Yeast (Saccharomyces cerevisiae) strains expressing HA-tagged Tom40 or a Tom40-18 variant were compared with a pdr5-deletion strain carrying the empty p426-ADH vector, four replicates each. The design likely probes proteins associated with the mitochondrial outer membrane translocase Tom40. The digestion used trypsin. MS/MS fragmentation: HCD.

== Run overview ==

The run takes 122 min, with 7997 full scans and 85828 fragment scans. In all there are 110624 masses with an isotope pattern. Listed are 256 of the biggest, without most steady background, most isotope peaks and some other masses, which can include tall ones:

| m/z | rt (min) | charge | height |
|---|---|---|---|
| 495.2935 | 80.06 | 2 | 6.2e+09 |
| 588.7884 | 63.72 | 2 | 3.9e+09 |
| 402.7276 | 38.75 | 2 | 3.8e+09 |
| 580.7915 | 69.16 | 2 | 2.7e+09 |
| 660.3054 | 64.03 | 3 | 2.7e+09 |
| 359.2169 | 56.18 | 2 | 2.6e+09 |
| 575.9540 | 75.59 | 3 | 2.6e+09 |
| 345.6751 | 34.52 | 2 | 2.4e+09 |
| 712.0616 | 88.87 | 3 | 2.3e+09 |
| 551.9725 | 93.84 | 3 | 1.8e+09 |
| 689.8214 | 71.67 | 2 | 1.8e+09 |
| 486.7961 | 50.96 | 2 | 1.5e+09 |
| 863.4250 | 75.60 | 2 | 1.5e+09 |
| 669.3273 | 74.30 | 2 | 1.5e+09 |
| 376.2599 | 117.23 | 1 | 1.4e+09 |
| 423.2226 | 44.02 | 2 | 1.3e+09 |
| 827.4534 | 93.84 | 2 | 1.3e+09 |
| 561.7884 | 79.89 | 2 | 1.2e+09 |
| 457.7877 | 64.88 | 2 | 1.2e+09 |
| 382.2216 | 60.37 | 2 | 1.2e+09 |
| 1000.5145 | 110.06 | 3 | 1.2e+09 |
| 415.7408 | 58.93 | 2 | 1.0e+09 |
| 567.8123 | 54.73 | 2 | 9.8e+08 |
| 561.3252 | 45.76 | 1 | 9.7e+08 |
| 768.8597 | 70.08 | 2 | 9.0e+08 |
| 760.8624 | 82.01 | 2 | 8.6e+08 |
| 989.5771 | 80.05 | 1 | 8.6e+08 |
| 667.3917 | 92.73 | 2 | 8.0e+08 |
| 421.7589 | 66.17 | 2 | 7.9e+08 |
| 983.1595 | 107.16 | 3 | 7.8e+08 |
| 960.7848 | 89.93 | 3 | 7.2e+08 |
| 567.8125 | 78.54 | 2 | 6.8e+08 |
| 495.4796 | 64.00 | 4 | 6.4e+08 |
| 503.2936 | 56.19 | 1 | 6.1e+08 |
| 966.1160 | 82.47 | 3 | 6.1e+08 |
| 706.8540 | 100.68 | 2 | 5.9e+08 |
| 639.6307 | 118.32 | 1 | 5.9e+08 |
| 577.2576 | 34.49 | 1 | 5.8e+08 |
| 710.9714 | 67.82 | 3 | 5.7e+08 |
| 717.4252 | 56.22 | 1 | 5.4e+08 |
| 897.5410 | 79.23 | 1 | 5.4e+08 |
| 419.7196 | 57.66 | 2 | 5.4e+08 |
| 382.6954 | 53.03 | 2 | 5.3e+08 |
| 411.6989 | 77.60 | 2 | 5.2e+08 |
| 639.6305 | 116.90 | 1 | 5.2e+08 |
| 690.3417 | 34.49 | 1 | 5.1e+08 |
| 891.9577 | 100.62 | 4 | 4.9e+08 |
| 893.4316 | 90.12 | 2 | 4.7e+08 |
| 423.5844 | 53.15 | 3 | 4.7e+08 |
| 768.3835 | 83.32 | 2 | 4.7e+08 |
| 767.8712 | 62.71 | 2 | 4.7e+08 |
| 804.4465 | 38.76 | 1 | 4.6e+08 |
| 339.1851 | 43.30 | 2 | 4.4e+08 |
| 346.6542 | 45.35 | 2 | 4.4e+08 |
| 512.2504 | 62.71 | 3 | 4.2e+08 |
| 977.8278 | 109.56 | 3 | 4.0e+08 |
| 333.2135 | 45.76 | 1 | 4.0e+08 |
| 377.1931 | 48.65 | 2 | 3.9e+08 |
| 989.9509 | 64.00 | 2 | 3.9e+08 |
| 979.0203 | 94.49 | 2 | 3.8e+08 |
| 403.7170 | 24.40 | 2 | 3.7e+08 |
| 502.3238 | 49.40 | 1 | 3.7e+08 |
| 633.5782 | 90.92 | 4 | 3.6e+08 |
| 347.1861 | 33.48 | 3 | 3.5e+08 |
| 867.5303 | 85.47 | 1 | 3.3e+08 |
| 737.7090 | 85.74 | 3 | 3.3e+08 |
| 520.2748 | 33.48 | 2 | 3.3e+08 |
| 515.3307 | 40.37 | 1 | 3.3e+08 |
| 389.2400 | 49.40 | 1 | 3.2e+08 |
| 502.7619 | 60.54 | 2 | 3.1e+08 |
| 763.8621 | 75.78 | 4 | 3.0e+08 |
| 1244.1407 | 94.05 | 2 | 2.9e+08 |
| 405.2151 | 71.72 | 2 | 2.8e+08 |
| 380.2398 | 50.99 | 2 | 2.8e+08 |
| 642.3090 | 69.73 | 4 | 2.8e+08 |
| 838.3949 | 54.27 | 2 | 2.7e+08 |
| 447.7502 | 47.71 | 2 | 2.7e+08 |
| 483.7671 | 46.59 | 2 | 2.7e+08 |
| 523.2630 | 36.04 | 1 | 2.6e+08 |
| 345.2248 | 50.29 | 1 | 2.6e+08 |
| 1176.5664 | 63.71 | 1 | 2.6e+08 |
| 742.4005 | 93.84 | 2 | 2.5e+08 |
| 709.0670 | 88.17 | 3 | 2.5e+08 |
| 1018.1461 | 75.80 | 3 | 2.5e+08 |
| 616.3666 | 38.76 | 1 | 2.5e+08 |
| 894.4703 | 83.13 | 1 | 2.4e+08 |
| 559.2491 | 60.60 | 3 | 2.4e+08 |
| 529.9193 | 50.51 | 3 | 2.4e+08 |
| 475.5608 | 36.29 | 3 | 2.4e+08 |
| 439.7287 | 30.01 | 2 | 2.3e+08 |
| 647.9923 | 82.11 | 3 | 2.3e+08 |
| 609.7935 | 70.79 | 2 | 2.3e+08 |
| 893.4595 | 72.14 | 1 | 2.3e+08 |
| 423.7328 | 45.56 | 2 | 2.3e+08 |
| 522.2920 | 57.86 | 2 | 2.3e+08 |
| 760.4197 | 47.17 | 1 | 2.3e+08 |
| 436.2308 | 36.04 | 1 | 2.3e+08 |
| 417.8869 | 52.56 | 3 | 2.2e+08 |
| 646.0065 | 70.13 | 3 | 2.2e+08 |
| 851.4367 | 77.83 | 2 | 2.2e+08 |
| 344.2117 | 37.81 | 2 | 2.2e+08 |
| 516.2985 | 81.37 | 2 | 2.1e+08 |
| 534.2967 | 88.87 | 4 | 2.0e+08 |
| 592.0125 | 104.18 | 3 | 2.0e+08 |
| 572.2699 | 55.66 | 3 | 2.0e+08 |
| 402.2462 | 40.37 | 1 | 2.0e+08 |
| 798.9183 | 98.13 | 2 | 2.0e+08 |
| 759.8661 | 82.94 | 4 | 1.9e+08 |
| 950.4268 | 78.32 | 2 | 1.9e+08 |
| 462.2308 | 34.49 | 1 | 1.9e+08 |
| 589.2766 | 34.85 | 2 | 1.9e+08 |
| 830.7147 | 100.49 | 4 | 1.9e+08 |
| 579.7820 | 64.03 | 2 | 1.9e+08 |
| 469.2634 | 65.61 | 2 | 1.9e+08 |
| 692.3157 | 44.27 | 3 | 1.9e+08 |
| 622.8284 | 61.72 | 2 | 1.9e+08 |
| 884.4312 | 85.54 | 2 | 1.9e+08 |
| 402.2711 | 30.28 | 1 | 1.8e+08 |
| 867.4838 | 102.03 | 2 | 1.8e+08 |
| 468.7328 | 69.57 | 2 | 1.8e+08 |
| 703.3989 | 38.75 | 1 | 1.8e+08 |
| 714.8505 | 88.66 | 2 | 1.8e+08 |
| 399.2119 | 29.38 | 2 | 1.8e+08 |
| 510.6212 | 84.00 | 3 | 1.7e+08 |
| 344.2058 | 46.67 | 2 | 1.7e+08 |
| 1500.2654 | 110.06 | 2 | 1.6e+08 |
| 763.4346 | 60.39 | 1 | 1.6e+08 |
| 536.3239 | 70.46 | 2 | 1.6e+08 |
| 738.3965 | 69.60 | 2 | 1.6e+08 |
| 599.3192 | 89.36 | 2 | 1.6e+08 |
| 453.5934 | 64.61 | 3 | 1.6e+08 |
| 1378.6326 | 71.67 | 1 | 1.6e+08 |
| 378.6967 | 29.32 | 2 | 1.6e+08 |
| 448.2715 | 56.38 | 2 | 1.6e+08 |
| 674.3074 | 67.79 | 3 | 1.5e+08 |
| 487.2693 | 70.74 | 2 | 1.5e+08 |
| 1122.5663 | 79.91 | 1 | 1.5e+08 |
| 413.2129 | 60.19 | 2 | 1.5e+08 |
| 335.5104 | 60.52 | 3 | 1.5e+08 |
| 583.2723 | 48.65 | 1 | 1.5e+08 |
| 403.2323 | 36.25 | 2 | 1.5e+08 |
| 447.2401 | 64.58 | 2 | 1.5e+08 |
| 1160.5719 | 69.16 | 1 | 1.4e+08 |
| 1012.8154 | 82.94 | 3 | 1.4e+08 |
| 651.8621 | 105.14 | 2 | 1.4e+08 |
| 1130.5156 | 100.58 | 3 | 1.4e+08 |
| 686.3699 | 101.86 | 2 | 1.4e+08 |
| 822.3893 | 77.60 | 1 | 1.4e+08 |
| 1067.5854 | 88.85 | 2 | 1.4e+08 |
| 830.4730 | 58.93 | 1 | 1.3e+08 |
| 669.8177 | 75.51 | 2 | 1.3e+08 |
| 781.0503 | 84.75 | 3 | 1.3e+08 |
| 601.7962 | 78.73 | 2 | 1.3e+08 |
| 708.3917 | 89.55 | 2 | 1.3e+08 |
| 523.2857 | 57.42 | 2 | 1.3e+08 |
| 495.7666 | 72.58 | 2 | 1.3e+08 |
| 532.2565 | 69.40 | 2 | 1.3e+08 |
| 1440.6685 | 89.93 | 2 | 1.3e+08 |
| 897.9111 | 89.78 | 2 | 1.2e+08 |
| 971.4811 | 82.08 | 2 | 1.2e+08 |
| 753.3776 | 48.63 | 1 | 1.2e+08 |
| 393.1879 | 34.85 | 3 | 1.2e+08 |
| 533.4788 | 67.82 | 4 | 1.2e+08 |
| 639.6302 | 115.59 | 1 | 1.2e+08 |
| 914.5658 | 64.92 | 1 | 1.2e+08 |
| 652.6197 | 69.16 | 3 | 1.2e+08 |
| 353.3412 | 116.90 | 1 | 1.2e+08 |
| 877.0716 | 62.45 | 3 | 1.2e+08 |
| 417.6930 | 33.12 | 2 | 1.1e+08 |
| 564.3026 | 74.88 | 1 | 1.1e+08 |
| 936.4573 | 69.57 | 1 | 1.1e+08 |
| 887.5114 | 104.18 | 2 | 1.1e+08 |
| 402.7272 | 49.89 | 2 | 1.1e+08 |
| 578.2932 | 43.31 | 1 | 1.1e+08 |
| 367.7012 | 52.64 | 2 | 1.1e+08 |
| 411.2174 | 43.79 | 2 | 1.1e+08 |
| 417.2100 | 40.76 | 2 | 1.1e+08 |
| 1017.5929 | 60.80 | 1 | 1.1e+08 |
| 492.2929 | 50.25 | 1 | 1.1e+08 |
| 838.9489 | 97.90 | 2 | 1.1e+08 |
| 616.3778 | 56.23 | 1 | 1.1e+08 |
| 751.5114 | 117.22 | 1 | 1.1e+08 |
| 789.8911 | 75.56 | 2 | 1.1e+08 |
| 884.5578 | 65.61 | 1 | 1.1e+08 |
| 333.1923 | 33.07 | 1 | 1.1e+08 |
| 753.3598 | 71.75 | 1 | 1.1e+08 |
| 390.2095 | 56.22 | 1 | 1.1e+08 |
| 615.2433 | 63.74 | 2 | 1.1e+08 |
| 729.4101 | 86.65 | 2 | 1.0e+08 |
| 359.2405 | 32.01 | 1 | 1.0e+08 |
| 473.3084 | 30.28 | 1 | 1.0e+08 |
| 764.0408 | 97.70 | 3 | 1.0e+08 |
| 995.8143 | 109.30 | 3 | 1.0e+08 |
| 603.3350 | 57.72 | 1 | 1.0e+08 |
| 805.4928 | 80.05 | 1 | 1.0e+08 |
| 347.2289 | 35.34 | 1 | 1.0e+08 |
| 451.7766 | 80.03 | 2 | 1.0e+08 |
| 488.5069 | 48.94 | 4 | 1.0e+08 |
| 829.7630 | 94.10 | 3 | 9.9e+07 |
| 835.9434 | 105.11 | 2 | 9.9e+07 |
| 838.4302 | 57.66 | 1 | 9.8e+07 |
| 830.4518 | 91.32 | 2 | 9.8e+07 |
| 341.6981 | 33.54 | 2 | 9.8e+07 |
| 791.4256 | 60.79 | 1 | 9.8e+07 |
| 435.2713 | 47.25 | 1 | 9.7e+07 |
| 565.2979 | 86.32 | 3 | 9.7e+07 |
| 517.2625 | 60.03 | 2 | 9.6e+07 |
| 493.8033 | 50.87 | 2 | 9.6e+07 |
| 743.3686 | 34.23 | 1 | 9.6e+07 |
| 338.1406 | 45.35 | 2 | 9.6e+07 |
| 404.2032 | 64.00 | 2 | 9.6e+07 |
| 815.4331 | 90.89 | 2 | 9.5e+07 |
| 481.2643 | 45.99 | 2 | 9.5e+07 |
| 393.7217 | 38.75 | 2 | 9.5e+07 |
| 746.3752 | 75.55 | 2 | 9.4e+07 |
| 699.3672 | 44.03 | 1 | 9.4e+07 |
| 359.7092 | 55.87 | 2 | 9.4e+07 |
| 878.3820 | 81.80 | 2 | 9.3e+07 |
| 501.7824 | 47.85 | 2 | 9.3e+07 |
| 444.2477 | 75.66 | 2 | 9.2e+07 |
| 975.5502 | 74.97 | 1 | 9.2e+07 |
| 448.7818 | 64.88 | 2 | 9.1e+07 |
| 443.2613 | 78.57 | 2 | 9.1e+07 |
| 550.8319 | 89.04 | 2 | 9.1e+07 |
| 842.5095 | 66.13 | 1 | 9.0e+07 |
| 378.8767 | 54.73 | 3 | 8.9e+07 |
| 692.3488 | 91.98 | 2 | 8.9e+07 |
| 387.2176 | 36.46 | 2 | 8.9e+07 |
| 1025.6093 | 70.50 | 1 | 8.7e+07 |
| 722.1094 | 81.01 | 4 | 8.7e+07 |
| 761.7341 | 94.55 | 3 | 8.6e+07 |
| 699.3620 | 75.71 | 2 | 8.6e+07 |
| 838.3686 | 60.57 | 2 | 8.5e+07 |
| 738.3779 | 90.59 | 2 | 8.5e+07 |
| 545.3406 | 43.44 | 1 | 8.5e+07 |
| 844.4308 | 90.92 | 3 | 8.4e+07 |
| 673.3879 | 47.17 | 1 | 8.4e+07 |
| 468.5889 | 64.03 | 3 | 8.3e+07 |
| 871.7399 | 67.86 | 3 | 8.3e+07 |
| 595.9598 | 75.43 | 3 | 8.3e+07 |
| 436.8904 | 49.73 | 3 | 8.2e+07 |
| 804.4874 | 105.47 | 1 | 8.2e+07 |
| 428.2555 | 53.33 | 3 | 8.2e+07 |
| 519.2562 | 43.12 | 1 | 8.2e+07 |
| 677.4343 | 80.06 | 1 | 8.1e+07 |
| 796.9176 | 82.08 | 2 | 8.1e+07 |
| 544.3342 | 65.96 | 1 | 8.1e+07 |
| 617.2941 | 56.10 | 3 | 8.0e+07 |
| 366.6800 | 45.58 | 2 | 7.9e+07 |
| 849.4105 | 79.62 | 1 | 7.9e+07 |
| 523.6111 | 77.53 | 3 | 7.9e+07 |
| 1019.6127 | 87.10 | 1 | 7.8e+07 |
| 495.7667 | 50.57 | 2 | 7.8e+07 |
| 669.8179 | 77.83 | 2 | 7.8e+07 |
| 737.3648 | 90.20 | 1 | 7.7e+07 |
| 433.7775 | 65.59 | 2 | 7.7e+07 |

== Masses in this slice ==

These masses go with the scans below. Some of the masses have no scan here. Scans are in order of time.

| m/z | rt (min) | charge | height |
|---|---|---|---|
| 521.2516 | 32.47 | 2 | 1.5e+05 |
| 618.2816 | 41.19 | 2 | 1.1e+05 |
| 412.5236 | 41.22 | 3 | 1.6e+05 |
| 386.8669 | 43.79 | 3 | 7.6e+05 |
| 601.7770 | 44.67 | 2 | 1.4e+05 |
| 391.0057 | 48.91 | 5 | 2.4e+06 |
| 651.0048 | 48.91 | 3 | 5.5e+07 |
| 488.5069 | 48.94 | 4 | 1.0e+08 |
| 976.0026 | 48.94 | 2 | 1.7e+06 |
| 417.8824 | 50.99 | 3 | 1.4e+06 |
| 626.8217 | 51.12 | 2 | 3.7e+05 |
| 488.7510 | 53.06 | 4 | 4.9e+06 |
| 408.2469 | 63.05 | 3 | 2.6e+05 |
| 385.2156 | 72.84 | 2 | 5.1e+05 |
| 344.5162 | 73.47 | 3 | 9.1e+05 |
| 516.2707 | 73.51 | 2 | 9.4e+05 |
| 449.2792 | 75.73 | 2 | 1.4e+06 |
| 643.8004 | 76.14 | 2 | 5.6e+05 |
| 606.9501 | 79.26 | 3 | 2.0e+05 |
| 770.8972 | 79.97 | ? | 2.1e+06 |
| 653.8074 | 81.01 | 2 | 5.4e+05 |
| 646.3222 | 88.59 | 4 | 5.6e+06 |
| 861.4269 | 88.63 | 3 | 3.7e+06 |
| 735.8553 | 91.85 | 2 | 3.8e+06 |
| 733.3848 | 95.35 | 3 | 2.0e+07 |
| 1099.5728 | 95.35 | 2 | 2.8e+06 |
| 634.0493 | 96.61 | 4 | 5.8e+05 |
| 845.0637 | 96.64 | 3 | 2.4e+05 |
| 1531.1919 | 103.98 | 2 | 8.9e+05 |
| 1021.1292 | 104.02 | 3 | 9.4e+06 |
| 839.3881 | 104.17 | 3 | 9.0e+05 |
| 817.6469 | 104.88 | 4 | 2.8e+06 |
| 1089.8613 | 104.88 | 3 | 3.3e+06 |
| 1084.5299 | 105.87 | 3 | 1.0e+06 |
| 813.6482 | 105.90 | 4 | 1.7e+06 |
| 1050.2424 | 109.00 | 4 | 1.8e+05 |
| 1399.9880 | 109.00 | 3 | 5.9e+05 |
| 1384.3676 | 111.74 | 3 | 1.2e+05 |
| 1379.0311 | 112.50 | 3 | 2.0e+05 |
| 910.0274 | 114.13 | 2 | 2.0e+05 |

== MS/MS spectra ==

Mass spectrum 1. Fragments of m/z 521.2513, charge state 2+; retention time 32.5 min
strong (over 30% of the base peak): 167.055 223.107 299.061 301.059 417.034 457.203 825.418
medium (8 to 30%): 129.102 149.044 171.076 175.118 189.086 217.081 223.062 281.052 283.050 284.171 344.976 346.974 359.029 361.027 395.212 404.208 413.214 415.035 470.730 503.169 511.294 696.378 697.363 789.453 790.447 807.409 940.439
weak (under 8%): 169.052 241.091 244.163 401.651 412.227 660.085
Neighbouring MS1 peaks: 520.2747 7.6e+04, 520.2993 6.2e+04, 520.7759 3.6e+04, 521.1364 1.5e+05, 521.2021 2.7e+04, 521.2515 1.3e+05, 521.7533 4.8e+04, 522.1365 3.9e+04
Best match: TDEGQVQHK
Reliability: firm, 99%
Assignments: y1-H2O+ = 129.102 | a2+ = 189.086 | b2+ = 217.081 | y2+ = 284.171 | y7-H2O++ = 404.208 | y3+ = 412.227 | y7++ = 413.214 | y8++ = 470.730 | y4+ = 511.294 | y6+ = 696.378 | y7-H2O+ = 807.409 | y7+ = 825.418 | y8+ = 940.439

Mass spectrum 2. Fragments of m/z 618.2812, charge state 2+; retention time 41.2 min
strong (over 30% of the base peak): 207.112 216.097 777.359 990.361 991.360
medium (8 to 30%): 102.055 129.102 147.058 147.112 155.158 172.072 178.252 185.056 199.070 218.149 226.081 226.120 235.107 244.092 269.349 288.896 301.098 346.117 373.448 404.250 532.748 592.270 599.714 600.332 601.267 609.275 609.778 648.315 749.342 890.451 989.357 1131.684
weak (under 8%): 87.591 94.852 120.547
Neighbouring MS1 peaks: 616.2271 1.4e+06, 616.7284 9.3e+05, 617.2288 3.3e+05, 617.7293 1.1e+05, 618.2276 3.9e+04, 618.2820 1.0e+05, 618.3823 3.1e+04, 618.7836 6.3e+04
Best match: GNC[+71.0371]LEEDKEK
Reliability: good, 90%
Assignments: E immonium = 102.055 | y1-H2O+ = 129.102 | y1+ = 147.112 | b2+ = 172.072 | b3+ = 346.117 | y3+ = 404.250 | y8++ = 532.748 | precursor-H2O++ = 609.275 | precursor-H2O++ iso1 = 609.778 | y5+ = 648.315 | y6+ = 777.359 | y7+ = 890.451

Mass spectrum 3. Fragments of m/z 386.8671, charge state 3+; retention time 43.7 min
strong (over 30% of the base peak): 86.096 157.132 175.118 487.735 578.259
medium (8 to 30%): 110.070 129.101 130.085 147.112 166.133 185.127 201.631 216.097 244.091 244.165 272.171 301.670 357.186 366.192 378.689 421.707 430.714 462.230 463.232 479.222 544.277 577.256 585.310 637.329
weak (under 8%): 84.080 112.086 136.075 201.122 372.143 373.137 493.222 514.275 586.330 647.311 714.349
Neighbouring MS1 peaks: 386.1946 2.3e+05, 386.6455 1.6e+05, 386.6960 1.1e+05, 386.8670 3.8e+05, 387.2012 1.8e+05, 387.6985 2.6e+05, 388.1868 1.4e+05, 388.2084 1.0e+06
Best match: ALNEEAEARR
Reliability: firm, 99%
Assignments: L/I immonium = 86.096 | R-NH3 immonium = 112.086 | a2+ = 157.132 | y1+ = 175.118 | b2+ = 185.127 | y3++ = 201.631 | internal NE-CO = 216.097 | internal NE = 244.091 | y5++ = 301.670 | y6-H2O++ = 357.186 | y6++ = 366.192 | y7-H2O++ = 421.707 | y7++ = 430.714 | y8-NH3++ = 479.222 | y8++ = 487.735 | y4-NH3+ = 514.275 | y9++ = 544.277 | y5-NH3+ = 585.310 | y6-NH3+ = 714.349

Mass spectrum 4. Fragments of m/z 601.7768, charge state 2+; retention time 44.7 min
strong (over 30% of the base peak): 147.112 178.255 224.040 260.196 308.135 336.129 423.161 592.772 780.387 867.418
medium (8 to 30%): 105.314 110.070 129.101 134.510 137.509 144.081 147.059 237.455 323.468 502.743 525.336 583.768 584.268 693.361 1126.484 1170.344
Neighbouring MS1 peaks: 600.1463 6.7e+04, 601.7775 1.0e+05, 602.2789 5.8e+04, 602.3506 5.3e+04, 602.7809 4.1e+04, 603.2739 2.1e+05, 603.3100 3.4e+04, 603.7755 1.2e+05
Best match: [-17.0265]-QSHSSGTTC[+71.0371]LK
Reliability: good, 90%
Assignments: H immonium = 110.070 | y1-H2O+ = 129.101 | y1+ = 147.112 | y2+ = 260.196 | a3+ = 308.135 | b3+ = 336.129 | b4+ = 423.161 | y9++ = 502.743 | precursor-H2O++ = 592.772 | y6+ = 693.361 | y7+ = 780.387 | y8+ = 867.418

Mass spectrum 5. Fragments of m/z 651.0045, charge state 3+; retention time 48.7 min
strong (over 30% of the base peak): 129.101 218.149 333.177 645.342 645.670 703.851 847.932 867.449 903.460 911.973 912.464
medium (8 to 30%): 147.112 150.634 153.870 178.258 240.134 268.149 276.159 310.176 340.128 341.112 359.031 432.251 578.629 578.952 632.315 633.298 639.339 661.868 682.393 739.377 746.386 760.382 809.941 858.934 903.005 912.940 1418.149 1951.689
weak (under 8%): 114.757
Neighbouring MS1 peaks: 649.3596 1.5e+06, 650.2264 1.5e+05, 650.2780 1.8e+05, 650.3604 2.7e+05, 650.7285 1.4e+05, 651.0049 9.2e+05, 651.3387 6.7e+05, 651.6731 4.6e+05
Best match: KQEQDQIRNEHIVDAK
Reliability: firm, 99%
Assignments: y1+ = 147.112 | y2+ = 218.149 | b2-NH3+ = 240.134 | y3+ = 333.177 | y4+ = 432.251 | precursor-NH3+++ = 645.342 | precursor-NH3+++ iso1 = 645.670 | y11++ = 661.868 | y6+ = 682.393 | b11++ = 703.851 | b12++ = 760.382 | y14++ = 847.932 | b14-NH3++ = 858.934 | b14++ = 867.449 | y15-NH3++ = 903.460 | y15++ = 911.973

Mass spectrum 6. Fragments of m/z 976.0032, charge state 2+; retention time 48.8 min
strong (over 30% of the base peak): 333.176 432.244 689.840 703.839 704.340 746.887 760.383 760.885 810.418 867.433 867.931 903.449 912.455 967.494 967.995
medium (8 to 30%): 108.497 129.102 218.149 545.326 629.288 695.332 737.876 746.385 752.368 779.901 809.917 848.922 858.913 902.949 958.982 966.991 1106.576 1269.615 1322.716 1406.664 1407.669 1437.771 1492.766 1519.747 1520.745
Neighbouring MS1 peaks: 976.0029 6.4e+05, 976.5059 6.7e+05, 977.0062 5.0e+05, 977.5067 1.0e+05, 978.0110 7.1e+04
The same neutral mass as scan 5, in a different charge state and at about the same time. Shared peaks include that scan's b11++, b12++, b14++, y2+, y3+ and y4+.
Best match: KQEQDQIRNEHIVDAK
Reliability: firm, 99%
Assignments: y1-H2O+ = 129.102 | y2+ = 218.149 | y3+ = 333.176 | y4+ = 432.244 | y5+ = 545.326 | b5+ = 629.288 | b11-NH3++ = 695.332 | b11++ = 703.839 | b11++ iso1 = 704.340 | b12++ = 760.383 | b12++ iso1 = 760.885 | b13++ = 809.917 | b14-NH3++ = 858.913 | b14++ = 867.433 | b14++ iso1 = 867.931 | b15++ = 902.949 | y15-NH3++ = 903.449 | precursor-H2O++ = 966.991 | precursor-NH3++ = 967.494 | precursor-NH3++ iso1 = 967.995 | b10+ = 1269.615 | y11+ = 1322.716 | b11+ = 1406.664 | b11+ iso1 = 1407.669 | b12+ = 1519.747 | b12+ iso1 = 1520.745

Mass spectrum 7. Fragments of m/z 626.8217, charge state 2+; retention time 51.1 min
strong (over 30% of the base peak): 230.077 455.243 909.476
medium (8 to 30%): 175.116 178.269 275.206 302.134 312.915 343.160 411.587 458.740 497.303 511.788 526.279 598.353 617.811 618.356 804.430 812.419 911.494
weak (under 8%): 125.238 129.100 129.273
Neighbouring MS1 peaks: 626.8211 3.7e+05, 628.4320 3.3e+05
Best match: NDLPGPEEKPR via the M+1 peak
Reliability: good, 85%
Assignments: y1+ = 175.116 | b2+ = 230.077 | b3+ = 343.160 | y8++ = 455.243 | y9++ = 511.788 | precursor-NH3++ = 617.811 | y7+ = 812.419 | y8+ = 909.476

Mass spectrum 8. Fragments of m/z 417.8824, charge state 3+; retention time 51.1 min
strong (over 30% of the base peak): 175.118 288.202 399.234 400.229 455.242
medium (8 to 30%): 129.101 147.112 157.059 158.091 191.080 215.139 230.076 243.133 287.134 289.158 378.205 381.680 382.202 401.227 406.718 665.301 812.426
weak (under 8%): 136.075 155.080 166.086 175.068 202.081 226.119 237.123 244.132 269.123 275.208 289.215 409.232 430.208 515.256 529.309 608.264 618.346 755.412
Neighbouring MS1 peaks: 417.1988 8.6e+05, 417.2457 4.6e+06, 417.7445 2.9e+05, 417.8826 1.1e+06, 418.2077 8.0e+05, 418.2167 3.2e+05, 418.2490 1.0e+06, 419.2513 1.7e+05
Best match: NDLPGPEEKPR
Reliability: firm, 99%
Assignments: y1-NH3+ = 158.091 | y1+ = 175.118 | a2+ = 202.081 | b2+ = 230.076 | y6++ = 378.205 | y7++ = 406.718 | y8++ = 455.242 | y4+ = 529.309 | y6+ = 755.412 | y7+ = 812.426

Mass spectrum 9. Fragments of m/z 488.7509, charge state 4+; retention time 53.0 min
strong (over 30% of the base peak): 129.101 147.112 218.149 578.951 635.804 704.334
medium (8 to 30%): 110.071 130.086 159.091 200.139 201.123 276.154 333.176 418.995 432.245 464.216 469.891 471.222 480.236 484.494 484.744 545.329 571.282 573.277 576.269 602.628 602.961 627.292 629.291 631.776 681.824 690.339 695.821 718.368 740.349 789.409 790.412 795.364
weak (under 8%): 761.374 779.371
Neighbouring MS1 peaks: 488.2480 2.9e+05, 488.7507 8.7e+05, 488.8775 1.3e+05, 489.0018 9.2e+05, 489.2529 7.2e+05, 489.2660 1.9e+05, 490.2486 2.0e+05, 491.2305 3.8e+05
Compared with scan 6, the neutral mass is about 0.98 Da heavier. Shared peaks include scan 6's b5+, y2+, y3+, y4+ and y5+. Shifted by that mass, divided by the ion's charge: scan 6's b11++ to 704.334.
Best match: KQEQDQIRN(deam)EHIVDAK
Reliability: fair, 80%
Competing matches: KQEQDQ(deam)IRNEHIVDAK (speculative, 10%)
The peaks do not settle the modification site.
Assignments for the first candidate: H immonium = 110.071 | y1-H2O+ = 129.101 | y1-NH3+ = 130.086 | y1+ = 147.112 | y2-H2O+ = 200.139 | y2-NH3+ = 201.123 | y2+ = 218.149 | y3+ = 333.176 | y4+ = 432.245 | b11+++ = 469.891 | precursor-NH3++++ = 484.494 | precursor-NH3++++ iso1 = 484.744 | y5+ = 545.329 | b9++ = 571.282 | b14+++ = 578.951 | b15+++ = 602.628 | b15+++ iso1 = 602.961 | b10-NH3++ = 627.292 | b5+ = 629.291 | b10++ = 635.804 | b11-NH3++ = 695.821 | b11++ = 704.334

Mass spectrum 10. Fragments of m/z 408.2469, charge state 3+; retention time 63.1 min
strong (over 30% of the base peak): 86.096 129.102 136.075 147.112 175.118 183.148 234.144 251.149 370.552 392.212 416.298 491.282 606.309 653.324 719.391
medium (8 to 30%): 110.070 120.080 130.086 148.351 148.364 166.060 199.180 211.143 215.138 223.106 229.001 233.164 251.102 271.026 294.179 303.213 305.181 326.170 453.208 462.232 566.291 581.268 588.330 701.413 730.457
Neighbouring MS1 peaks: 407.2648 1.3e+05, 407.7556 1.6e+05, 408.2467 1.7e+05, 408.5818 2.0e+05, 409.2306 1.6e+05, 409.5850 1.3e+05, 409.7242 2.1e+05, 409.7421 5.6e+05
Best match: IHLESGGILKR
Reliability: firm, 99%
Assignments: L/I immonium = 86.096 | H immonium = 110.070 | y1+ = 175.118 | b2+ = 251.149 | y2+ = 303.213 | y10+++ = 370.552 | y3+ = 416.298 | y7+ = 730.457

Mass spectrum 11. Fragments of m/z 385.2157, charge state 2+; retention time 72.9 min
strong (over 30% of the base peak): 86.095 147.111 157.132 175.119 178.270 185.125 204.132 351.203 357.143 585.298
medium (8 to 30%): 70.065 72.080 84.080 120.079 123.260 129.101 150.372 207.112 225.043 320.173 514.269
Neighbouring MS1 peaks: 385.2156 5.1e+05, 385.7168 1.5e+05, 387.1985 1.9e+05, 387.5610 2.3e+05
Best match: ALAYFGK
Reliability: good, 90%
Assignments: K-NH3 immonium = 84.080 | L/I immonium = 86.095 | F immonium = 120.079 | y1-H2O+ = 129.101 | y1+ = 147.111 | a2+ = 157.132 | b2+ = 185.125 | y2+ = 204.132 | y3+ = 351.203 | y4+ = 514.269 | y5+ = 585.298

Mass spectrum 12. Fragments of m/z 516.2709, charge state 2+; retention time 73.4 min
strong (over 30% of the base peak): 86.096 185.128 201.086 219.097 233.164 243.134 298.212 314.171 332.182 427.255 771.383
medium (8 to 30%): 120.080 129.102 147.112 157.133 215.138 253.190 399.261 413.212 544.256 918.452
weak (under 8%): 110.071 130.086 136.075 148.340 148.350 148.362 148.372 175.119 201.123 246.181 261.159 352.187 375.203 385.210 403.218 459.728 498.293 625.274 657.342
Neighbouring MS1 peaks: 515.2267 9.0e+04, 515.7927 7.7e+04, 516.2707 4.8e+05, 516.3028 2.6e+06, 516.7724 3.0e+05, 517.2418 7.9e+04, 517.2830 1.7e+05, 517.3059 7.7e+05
Best match: LFNIMHEK
Reliability: firm, 99%
Assignments: L/I immonium = 86.096 | H immonium = 110.071 | F immonium = 120.080 | y1-H2O+ = 129.102 | y1-NH3+ = 130.086 | y1+ = 147.112 | a2+ = 233.164 | b2+ = 261.159 | b3+ = 375.203 | y3+ = 413.212 | y7++ = 459.728 | y4+ = 544.256 | y5+ = 657.342 | y6+ = 771.383 | y7+ = 918.452

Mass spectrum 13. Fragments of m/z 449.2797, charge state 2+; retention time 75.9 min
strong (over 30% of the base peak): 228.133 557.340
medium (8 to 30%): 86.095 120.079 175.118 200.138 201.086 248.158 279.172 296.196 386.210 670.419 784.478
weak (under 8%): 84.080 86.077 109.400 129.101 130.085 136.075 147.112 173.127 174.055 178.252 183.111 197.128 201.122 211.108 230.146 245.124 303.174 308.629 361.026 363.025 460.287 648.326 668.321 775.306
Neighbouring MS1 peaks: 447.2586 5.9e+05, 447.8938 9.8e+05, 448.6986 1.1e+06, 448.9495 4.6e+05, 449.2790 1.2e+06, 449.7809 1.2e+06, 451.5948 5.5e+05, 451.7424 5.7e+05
Best match: INIPVVSR
Reliability: firm, 98%
Assignments: L/I immonium = 86.095 | y1+ = 175.118 | internal PV = 197.128 | a2+ = 200.138 | b2-NH3+ = 211.108 | b2+ = 228.133 | y2-NH3+ = 245.124 | y5++ = 279.172 | internal PVV = 296.196 | y4+ = 460.287 | y5+ = 557.340 | y6+ = 670.419

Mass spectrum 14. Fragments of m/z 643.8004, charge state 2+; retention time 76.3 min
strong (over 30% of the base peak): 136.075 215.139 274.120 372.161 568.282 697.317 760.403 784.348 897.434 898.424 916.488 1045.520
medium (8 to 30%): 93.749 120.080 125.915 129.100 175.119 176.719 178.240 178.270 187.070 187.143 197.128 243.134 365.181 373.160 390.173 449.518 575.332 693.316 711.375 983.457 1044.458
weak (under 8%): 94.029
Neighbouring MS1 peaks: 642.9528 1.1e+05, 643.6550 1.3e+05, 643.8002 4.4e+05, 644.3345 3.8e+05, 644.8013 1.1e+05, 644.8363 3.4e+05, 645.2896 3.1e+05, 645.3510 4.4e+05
Best match: ELM(ox)LSEYTER
Reliability: firm, 99%
Assignments: Y immonium = 136.075 | y1+ = 175.119 | a2+ = 215.139 | b2+ = 243.134 | b3-H2O+ = 372.161 | b3+ = 390.173 | y4+ = 568.282 | y5+ = 697.317 | y6+ = 784.348 | y7+ = 897.434 | b8+ = 983.457 | y8+ = 1044.458

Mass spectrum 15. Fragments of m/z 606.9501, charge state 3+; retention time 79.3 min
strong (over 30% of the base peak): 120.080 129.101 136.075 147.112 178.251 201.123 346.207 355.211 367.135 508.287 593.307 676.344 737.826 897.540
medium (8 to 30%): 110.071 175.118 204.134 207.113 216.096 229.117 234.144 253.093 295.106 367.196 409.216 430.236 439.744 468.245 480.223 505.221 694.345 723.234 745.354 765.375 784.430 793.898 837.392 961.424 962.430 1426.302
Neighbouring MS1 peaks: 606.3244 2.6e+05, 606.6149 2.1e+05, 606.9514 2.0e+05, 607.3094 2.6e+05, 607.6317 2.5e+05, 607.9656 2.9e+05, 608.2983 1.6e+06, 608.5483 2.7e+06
Best match: DHNILTYSENYTYGK via the M+1 peak
Reliability: firm, 99%
Assignments: H immonium = 110.071 | y1-H2O+ = 129.101 | Y immonium = 136.075 | y1+ = 147.112 | y2+ = 204.134 | b2+ = 253.093 | b3+ = 367.135 | y3+ = 367.196 | y4+ = 468.245 | b4+ = 480.223 | b5+ = 593.307 | b6-H2O+ = 676.344 | b6+ = 694.345 | y6+ = 745.354 | y8+ = 961.424 | y8+ iso1 = 962.430

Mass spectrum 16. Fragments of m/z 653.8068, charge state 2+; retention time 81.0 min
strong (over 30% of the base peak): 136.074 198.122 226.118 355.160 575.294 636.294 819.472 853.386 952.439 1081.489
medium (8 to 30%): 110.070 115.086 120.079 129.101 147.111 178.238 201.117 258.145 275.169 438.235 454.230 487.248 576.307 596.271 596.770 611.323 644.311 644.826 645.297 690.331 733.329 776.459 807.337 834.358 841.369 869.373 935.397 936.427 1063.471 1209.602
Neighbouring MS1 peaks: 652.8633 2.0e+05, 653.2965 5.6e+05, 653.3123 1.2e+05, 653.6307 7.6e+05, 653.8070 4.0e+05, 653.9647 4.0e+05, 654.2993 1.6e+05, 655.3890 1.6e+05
Best match: PQEVYDHYQK
Reliability: firm, 99%
Assignments: H immonium = 110.070 | y1-H2O+ = 129.101 | Y immonium = 136.074 | y1+ = 147.111 | a2+ = 198.122 | b2+ = 226.118 | y2-NH3+ = 258.145 | y2+ = 275.169 | b3+ = 355.160 | y3+ = 438.235 | b4+ = 454.230 | y4+ = 575.294 | y9-H2O++ = 596.271 | y9-NH3++ = 596.770 | precursor-NH3++ = 645.297 | y5+ = 690.331 | y6+ = 853.386 | b7+ = 869.373 | y7+ = 952.439 | y8-H2O+ = 1063.471 | y8+ = 1081.489

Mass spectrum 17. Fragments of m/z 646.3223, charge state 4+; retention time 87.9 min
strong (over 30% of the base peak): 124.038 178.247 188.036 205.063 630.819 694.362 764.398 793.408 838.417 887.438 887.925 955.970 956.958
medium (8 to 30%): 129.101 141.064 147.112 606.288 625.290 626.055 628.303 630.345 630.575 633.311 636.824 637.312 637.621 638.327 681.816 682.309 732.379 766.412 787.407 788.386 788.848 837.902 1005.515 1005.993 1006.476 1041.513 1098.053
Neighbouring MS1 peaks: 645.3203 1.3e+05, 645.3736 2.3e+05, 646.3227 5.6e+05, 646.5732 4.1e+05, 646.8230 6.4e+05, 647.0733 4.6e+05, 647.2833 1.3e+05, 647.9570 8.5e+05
Best match: GM(ox)SPLAVHVVNVLGGREEDGWSEK
Reliability: good, 90%
Assignments: y1-H2O+ = 129.101 | b2-CH4SO+ = 141.064 | y1+ = 147.112 | b2+ = 205.063 | y5+ = 606.288 | y12++ = 681.816 | y19+++ = 694.362 | y21+++ = 764.398 | y14++ = 788.386 | y22+++ = 793.408 | y15++ = 837.902 | y16++ = 887.438 | y17++ = 955.970 | y18++ = 1005.515

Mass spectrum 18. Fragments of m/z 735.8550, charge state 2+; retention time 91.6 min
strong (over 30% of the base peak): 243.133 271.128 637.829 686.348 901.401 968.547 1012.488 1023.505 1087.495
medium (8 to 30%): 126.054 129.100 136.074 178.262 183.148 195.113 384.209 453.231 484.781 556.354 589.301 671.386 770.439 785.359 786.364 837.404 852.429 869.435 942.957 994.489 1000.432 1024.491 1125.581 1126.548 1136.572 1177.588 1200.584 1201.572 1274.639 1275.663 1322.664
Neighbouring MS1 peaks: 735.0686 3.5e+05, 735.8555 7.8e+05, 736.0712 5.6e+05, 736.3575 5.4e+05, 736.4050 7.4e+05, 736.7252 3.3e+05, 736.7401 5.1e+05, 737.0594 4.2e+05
Best match: (ac)-DILSVDYTDIM(ox)K
Reliability: speculative, 35%
Assignments: y1-H2O+ = 129.100 | Y immonium = 136.074 | a2+ = 243.133 | b2+ = 271.128 | b3+ = 384.209 | b4-H2O+ = 453.231 | y6+ = 786.364 | y7+ = 901.401 | y9+ = 1087.495 | y10+ = 1200.584

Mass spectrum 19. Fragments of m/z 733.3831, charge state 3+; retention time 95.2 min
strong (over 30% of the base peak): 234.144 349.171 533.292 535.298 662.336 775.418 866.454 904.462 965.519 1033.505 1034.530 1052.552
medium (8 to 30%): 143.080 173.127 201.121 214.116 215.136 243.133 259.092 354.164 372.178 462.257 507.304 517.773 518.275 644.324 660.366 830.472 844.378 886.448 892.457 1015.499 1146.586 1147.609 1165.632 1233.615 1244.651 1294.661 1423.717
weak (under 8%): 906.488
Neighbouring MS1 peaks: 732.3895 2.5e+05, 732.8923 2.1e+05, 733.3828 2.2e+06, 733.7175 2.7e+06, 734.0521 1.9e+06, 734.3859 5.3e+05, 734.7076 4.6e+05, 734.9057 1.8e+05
Best match: AAAIAHPSFVSIEEIEAIDSK
Reliability: firm, 99%
Assignments: b2+ = 143.080 | internal SI-CO = 173.127 | internal SI = 201.121 | b3+ = 214.116 | y2+ = 234.144 | internal IE = 243.133 | internal EE = 259.092 | y3+ = 349.171 | internal IEE-H2O = 354.164 | internal IEE = 372.178 | y4+ = 462.257 | a6+ = 507.304 | b11-H2O++ = 517.773 | b11-H2O++ iso1 = 518.275 | y5+ = 533.292 | b6+ = 535.298 | y6-H2O+ = 644.324 | y6+ = 662.336 | y7+ = 775.418 | b9+ = 866.454 | y8-H2O+ = 886.448 | y8+ = 904.462 | b10+ = 965.519 | y9-H2O+ = 1015.499 | y9+ = 1033.505 | b11-H2O+ = 1034.530 | b11+ = 1052.552 | y10+ = 1146.586 | b12-H2O+ = 1147.609 | b12+ = 1165.632 | y11+ = 1233.615 | b13+ = 1294.661 | b14+ = 1423.717

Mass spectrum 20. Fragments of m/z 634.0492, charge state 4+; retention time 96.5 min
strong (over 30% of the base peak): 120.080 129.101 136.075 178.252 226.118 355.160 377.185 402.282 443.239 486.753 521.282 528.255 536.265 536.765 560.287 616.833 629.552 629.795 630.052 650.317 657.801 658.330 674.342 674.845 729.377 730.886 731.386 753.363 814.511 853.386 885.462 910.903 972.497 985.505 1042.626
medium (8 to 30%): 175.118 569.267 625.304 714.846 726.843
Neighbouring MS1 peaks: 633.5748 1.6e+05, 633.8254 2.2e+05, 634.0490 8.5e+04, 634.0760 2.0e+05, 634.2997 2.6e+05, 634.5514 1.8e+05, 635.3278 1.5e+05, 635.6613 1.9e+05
Best match: QTGLEALDYDIHNYFPQHSER
Reliability: good, 90%
Assignments: F immonium = 120.080 | Y immonium = 136.075 | y1+ = 175.118 | y6++ = 377.185 | y4+ = 528.255 | y13+++ = 569.267 | precursor-H2O++++ = 629.552 | precursor-NH3++++ = 629.795 | y10++ = 657.801 | b13-H2O++ = 726.843 | y6+ = 753.363 | y13++ = 853.386 | y14++ = 910.903
Likely co-fragmented peptide: LKDNHATYQLDLFSGVAHGFAAR/4 at m/z 633.57, with y5+ = 521.282 | y7+ = 729.377 | y9+ = 885.462 | y10+ = 972.497

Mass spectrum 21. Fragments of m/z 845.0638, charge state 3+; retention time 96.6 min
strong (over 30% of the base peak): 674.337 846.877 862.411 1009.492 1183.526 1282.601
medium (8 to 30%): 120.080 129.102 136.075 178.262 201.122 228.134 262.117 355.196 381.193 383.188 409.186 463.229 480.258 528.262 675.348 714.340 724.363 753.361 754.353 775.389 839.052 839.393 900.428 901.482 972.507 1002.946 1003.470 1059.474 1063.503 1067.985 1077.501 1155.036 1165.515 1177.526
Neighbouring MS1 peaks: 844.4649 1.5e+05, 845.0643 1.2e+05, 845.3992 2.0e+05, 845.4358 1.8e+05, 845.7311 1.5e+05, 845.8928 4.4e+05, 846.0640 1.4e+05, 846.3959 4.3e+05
Best match: QTGLEALDYDIHNYFPQHSER
Reliability: good, 90%
Assignments: F immonium = 120.080 | Y immonium = 136.075 | b4-NH3+ = 383.188 | y4+ = 528.262 | y11++ = 714.340 | y6+ = 753.361 | precursor-H2O+++ = 839.052 | precursor-NH3+++ = 839.393 | y7+ = 900.428 | y16++ = 1002.946 | b17++ = 1003.470 | y8+ = 1063.503 | y9+ = 1177.526

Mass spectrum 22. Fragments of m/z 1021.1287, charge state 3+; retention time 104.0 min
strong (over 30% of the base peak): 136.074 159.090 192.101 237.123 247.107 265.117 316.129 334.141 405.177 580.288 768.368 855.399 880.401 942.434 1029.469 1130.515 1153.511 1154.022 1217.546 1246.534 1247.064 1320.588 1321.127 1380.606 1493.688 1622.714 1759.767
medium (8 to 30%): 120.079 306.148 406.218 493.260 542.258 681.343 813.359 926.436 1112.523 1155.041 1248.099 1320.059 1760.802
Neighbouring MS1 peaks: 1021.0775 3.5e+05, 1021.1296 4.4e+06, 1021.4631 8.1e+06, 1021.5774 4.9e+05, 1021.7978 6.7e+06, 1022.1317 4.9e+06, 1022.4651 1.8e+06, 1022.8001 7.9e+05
Best match: YTSAFWGENFVHELYSTSSSSTSSSATK
Reliability: firm, 99%
Assignments: F immonium = 120.079 | Y immonium = 136.074 | W immonium = 159.090 | a2+ = 237.123 | b2-H2O+ = 247.107 | b2+ = 265.117 | b3-H2O+ = 334.141 | b4-H2O+ = 405.177 | y5+ = 493.260 | y6+ = 580.288 | y7+ = 681.343 | y8+ = 768.368 | b7+ = 813.359 | y9+ = 855.399 | y17++ = 880.401 | y10+ = 942.434 | y11+ = 1029.469 | y12+ = 1130.515 | y22++ = 1153.511 | y22++ iso1 = 1154.022 | y13+ = 1217.546 | b24-NH3++ = 1320.059 | y14+ = 1380.606 | y15+ = 1493.688 | y16+ = 1622.714 | y17+ = 1759.767

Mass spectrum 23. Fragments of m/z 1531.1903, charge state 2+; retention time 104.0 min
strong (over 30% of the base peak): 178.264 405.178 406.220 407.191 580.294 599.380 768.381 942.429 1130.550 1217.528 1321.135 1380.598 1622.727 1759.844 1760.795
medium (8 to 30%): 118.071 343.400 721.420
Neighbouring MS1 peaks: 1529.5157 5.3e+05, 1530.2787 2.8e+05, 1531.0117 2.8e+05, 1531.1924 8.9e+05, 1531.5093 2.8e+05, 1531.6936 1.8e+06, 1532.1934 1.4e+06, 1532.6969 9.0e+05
The same neutral mass as scan 22, in a different charge state and at about the same time. Shared peaks include that scan's y6+, y8+, y10+, y13+, y14+ and y16+.
Best match: YTSAFWGENFVHELYSTSSSSTSSSATK
Reliability: tentative, 60%
Assignments: b4-H2O+ = 405.178 | y4+ = 406.220 | internal TSAF = 407.191 | y6+ = 580.294 | y8+ = 768.381 | y10+ = 942.429 | y13+ = 1217.528 | y14+ = 1380.598 | y16+ = 1622.727

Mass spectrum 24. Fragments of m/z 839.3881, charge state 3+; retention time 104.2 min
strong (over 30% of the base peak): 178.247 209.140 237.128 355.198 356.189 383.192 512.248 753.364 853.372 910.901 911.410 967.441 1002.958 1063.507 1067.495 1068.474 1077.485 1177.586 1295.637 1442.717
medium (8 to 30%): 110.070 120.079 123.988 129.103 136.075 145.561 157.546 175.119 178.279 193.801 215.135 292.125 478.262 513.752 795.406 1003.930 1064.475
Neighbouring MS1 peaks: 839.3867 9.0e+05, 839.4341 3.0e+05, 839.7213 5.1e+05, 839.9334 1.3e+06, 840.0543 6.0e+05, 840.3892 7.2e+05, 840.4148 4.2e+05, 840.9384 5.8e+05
Compared with scan 20, the neutral mass is about 17.03 Da lighter. Recurring here: scan 20's y1+, y6+ and y14++.
Best match: (pyro)-QTGLEALDYDIHNYFPQHSER
Reliability: good, 90%
Assignments: H immonium = 110.070 | F immonium = 120.079 | Y immonium = 136.075 | y1+ = 175.119 | a4+ = 355.198 | b4+ = 383.192 | y6+ = 753.364 | y14++ = 910.901 | y14++ iso1 = 911.410 | y15++ = 967.441 | y16++ = 1002.958 | y8+ = 1063.507 | y17++ = 1067.495

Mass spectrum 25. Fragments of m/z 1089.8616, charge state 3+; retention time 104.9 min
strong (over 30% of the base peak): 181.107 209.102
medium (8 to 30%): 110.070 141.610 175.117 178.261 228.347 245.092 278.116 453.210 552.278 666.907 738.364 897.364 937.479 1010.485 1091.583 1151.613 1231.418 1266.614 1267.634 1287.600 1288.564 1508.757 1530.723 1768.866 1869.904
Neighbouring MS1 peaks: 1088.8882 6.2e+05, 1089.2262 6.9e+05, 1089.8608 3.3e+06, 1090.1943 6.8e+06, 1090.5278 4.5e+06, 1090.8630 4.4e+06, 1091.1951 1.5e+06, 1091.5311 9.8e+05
Best match: HAPM(ox)ISDEIYNIVMENKDTLNSAIVYDR
Reliability: good, 85%
Assignments: H immonium = 110.070 | y1+ = 175.117 | a2+ = 181.107 | b2+ = 209.102 | y3+ = 453.210 | y4+ = 552.278 | b8+ = 897.364 | y8+ = 937.479 | y10+ = 1151.613 | y11+ = 1266.614 | y13+ = 1508.757 | y15+ = 1768.866

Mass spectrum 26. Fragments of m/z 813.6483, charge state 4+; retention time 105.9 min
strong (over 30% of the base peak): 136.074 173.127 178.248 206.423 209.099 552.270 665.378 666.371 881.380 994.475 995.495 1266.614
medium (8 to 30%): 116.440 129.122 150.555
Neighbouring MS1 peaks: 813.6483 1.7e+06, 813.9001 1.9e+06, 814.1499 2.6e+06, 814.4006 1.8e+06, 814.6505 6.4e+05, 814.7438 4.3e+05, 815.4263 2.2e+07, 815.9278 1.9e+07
Relative to scan 25, this peptide measures about 16.00 Da lighter. The peaks in common include that scan's y4+ and y11+. Shifted by that mass: that scan's b8+ to 881.380.
Best match: HAPMISDEIYNIVMENKDTLNSAIVYDR
Reliability: tentative, 60%
Assignments: Y immonium = 136.074 | y4+ = 552.270 | b8+ = 881.380 | b9+ = 994.475 | y11+ = 1266.614

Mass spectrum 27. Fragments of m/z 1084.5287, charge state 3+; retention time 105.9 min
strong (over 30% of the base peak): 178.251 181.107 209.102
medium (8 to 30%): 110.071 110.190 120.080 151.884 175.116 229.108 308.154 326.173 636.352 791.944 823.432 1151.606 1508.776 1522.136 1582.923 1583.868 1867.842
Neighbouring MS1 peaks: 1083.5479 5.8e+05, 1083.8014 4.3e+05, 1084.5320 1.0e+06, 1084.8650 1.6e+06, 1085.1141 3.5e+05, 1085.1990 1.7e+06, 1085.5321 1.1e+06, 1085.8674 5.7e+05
Relative to scan 25, this peptide measures about 16.00 Da lighter. Shared peaks include scan 25's b2+, y1+, y10+ and y13+.
Best match: HAPMISDEIYNIVMENKDTLNSAIVYDR
Reliability: tentative, 60%
Assignments: H immonium = 110.071 | y1+ = 175.116 | a2+ = 181.107 | b2+ = 209.102 | y7+ = 823.432 | y10+ = 1151.606 | y13+ = 1508.776

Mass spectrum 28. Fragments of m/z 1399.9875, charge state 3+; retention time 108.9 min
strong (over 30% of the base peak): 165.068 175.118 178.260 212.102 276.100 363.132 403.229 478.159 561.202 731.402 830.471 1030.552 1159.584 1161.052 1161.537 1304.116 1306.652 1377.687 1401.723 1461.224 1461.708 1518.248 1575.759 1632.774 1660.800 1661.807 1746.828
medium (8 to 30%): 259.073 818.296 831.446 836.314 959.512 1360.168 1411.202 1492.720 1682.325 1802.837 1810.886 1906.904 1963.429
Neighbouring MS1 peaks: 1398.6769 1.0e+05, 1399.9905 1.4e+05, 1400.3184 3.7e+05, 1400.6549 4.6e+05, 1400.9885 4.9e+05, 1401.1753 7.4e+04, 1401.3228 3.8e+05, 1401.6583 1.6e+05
Best match: M(ox)QSDTQEVNDITTLATLHYN(deam)GSTPADAFEAEVTNILDR
Reliability: tentative, 55%
Assignments: y1+ = 175.118 | b2-CH4SO+ = 212.102 | b2-NH3+ = 259.073 | b2+ = 276.100 | b3+ = 363.132 | y3+ = 403.229 | b4+ = 478.159 | b5-H2O+ = 561.202 | y6+ = 731.402 | b7-H2O+ = 818.296 | y7+ = 830.471 | b7+ = 836.314 | y8+ = 959.512 | y9+ = 1030.552 | y10+ = 1159.584 | y21++ = 1161.052 | y11+ = 1306.652 | y25++ = 1360.168 | y12+ = 1377.687 | y27++ = 1461.224 | y13+ = 1492.720 | y15+ = 1660.800 | y15+ iso1 = 1661.807

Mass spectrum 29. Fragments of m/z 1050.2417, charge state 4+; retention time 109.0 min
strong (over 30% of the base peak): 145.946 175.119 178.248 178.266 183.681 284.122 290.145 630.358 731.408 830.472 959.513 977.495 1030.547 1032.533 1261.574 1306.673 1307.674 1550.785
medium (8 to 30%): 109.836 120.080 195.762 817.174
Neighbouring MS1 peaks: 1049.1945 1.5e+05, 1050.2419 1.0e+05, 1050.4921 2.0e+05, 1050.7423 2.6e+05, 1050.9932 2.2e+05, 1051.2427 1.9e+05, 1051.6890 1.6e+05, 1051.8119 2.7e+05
Best match: M(ox)QSDTQEVNDITTLATLHYN(deam)GSTPADAFEAEVTNILDR
Reliability: tentative, 45%
Competing matches: M(ox)QSDTQEVN(deam)DITTLATLHYNGSTPADAFEAEVTNILDR (speculative, 10%)
Assignments for the first candidate: F immonium = 120.080 | y1+ = 175.119 | internal PAD = 284.122 | y2+ = 290.145 | y5+ = 630.358 | y6+ = 731.408 | y7+ = 830.472 | y8+ = 959.513 | y9+ = 1030.547 | y11+ = 1306.673 | y11+ iso1 = 1307.674

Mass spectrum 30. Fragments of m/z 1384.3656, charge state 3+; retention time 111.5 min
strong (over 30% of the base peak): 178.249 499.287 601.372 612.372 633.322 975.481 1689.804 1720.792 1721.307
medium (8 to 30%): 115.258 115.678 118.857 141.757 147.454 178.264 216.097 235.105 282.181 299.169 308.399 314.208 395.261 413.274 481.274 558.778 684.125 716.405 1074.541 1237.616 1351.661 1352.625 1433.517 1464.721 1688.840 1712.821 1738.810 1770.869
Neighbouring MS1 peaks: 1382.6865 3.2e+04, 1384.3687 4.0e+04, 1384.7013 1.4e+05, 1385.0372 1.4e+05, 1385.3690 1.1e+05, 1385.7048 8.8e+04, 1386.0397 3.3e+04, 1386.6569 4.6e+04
Best match: VAQSLIVPTNTGNM(ox)YTASVYAAFASLLNYVGSDDLQGKR
Reliability: good, 90%
Assignments: internal QS = 216.097 | internal YA = 235.105 | b3+ = 299.169 | internal SLI = 314.208 | internal SLIV = 413.274 | b5-H2O+ = 481.274 | b5+ = 499.287 | y5+ = 601.372 | b6+ = 612.372 | y6+ = 716.405 | y9+ = 975.481 | y10+ = 1074.541 | y11+ = 1237.616 | y12+ = 1351.661 | y13+ = 1464.721 | b16-H2O+ = 1688.840 | b16-NH3+ = 1689.804 | y32++ = 1720.792 | y32++ iso1 = 1721.307

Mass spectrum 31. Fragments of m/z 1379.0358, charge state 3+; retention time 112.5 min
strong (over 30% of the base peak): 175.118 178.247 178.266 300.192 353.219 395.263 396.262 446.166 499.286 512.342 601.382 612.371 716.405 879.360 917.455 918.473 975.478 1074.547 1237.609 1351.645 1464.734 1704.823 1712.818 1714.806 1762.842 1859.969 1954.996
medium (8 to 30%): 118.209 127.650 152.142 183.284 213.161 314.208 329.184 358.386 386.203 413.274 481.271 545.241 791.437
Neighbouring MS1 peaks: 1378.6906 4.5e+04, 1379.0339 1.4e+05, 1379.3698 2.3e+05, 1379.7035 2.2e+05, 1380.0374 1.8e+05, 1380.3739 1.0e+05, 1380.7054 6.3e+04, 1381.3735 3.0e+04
Relative to scan 30, the neutral mass is about 15.99 Da lighter. The peaks in common include scan 30's b6+, y5+, y6+, y9+, y10+, y11+, y12+ and y13+. Moved by the same mass, divided by the ion's charge: scan 30's y32++ to 1712.818.
Best match: VAQSLIVPTNTGNMYTASVYAAFASLLNYVGSDDLQGKR
Reliability: good, 90%
Assignments: y1+ = 175.118 | internal SLI = 314.208 | b4+ = 386.203 | internal SLIV = 413.274 | b5-H2O+ = 481.271 | b5+ = 499.286 | y5+ = 601.382 | b6+ = 612.371 | y6+ = 716.405 | y8+ = 918.473 | y9+ = 975.478 | y10+ = 1074.547 | y11+ = 1237.609 | y12+ = 1351.645 | y13+ = 1464.734 | y32++ = 1712.818

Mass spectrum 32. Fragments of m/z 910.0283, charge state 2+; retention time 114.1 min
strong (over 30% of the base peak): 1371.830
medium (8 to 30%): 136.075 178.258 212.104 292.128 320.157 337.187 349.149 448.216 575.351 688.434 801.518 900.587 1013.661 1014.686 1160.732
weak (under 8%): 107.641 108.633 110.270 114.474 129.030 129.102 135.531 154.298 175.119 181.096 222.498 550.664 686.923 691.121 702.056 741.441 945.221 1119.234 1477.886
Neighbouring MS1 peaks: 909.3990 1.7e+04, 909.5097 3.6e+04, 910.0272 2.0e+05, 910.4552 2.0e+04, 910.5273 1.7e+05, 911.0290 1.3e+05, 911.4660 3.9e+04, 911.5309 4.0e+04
Best match: VGYQPNFLVLISSLIR
Reliability: firm, 99%
Assignments: a2+ = 129.102 | Y immonium = 136.075 | y1+ = 175.119 | internal PN = 212.104 | internal YQ = 292.128 | b3+ = 320.157 | internal GYQ = 349.149 | b4+ = 448.216 | y5+ = 575.351 | y6+ = 688.434 | y13-H2O++ = 741.441 | y7+ = 801.518 | y8+ = 900.587 | y9+ = 1013.661 | y10+ = 1160.732 | y12+ = 1371.830

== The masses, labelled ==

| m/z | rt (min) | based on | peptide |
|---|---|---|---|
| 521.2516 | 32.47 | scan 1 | TDEGQVQHK |
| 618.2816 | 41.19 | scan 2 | GNC[+71.0371]LEEDKEK |
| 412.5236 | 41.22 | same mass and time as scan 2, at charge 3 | GNC[+71.0371]LEEDKEK |
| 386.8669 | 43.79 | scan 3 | ALNEEAEARR |
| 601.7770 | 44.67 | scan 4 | [-17.0265]-QSHSSGTTC[+71.0371]LK |
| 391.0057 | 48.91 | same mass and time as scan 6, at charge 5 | KQEQDQIRNEHIVDAK |
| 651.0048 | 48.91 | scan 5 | KQEQDQIRNEHIVDAK |
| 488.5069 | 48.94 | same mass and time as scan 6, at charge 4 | KQEQDQIRNEHIVDAK |
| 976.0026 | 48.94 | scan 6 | KQEQDQIRNEHIVDAK |
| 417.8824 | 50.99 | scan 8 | NDLPGPEEKPR |
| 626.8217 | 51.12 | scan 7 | NDLPGPEEKPR via the M+1 peak |
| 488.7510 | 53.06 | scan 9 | KQEQDQIRN(deam)EHIVDAK (site uncertain) |
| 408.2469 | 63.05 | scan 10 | IHLESGGILKR |
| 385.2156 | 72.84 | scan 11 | ALAYFGK |
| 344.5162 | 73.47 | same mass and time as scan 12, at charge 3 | LFNIMHEK |
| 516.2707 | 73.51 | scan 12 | LFNIMHEK |
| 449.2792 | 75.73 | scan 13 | INIPVVSR |
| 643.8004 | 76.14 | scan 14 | ELM(ox)LSEYTER |
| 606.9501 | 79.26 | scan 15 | DHNILTYSENYTYGK via the M+1 peak |
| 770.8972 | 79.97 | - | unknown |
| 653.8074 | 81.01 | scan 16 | PQEVYDHYQK |
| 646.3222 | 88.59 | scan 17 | GM(ox)SPLAVHVVNVLGGREEDGWSEK |
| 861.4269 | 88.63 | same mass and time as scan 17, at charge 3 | GM(ox)SPLAVHVVNVLGGREEDGWSEK |
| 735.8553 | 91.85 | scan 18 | (ac)-DILSVDYTDIM(ox)K (only a guess) |
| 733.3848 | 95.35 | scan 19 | AAAIAHPSFVSIEEIEAIDSK |
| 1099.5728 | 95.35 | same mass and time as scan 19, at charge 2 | AAAIAHPSFVSIEEIEAIDSK |
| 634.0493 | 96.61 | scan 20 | QTGLEALDYDIHNYFPQHSER |
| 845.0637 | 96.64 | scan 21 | QTGLEALDYDIHNYFPQHSER |
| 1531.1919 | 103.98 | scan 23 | YTSAFWGENFVHELYSTSSSSTSSSATK (uncertain) |
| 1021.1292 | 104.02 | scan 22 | YTSAFWGENFVHELYSTSSSSTSSSATK |
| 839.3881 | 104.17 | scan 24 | (pyro)-QTGLEALDYDIHNYFPQHSER |
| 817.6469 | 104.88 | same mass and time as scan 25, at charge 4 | HAPM(ox)ISDEIYNIVMENKDTLNSAIVYDR |
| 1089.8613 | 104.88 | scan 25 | HAPM(ox)ISDEIYNIVMENKDTLNSAIVYDR |
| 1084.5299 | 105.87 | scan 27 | HAPMISDEIYNIVMENKDTLNSAIVYDR (uncertain) |
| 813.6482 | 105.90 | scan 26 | HAPMISDEIYNIVMENKDTLNSAIVYDR (uncertain) |
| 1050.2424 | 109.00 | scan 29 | M(ox)QSDTQEVNDITTLATLHYN(deam)GSTPADAFEAEVTNILDR (only a guess) |
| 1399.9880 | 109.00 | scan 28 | M(ox)QSDTQEVNDITTLATLHYN(deam)GSTPADAFEAEVTNILDR (uncertain) |
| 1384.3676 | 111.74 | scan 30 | VAQSLIVPTNTGNM(ox)YTASVYAAFASLLNYVGSDDLQGKR |
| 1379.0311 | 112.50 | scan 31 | VAQSLIVPTNTGNMYTASVYAAFASLLNYVGSDDLQGKR |
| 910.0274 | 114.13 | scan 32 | VGYQPNFLVLISSLIR |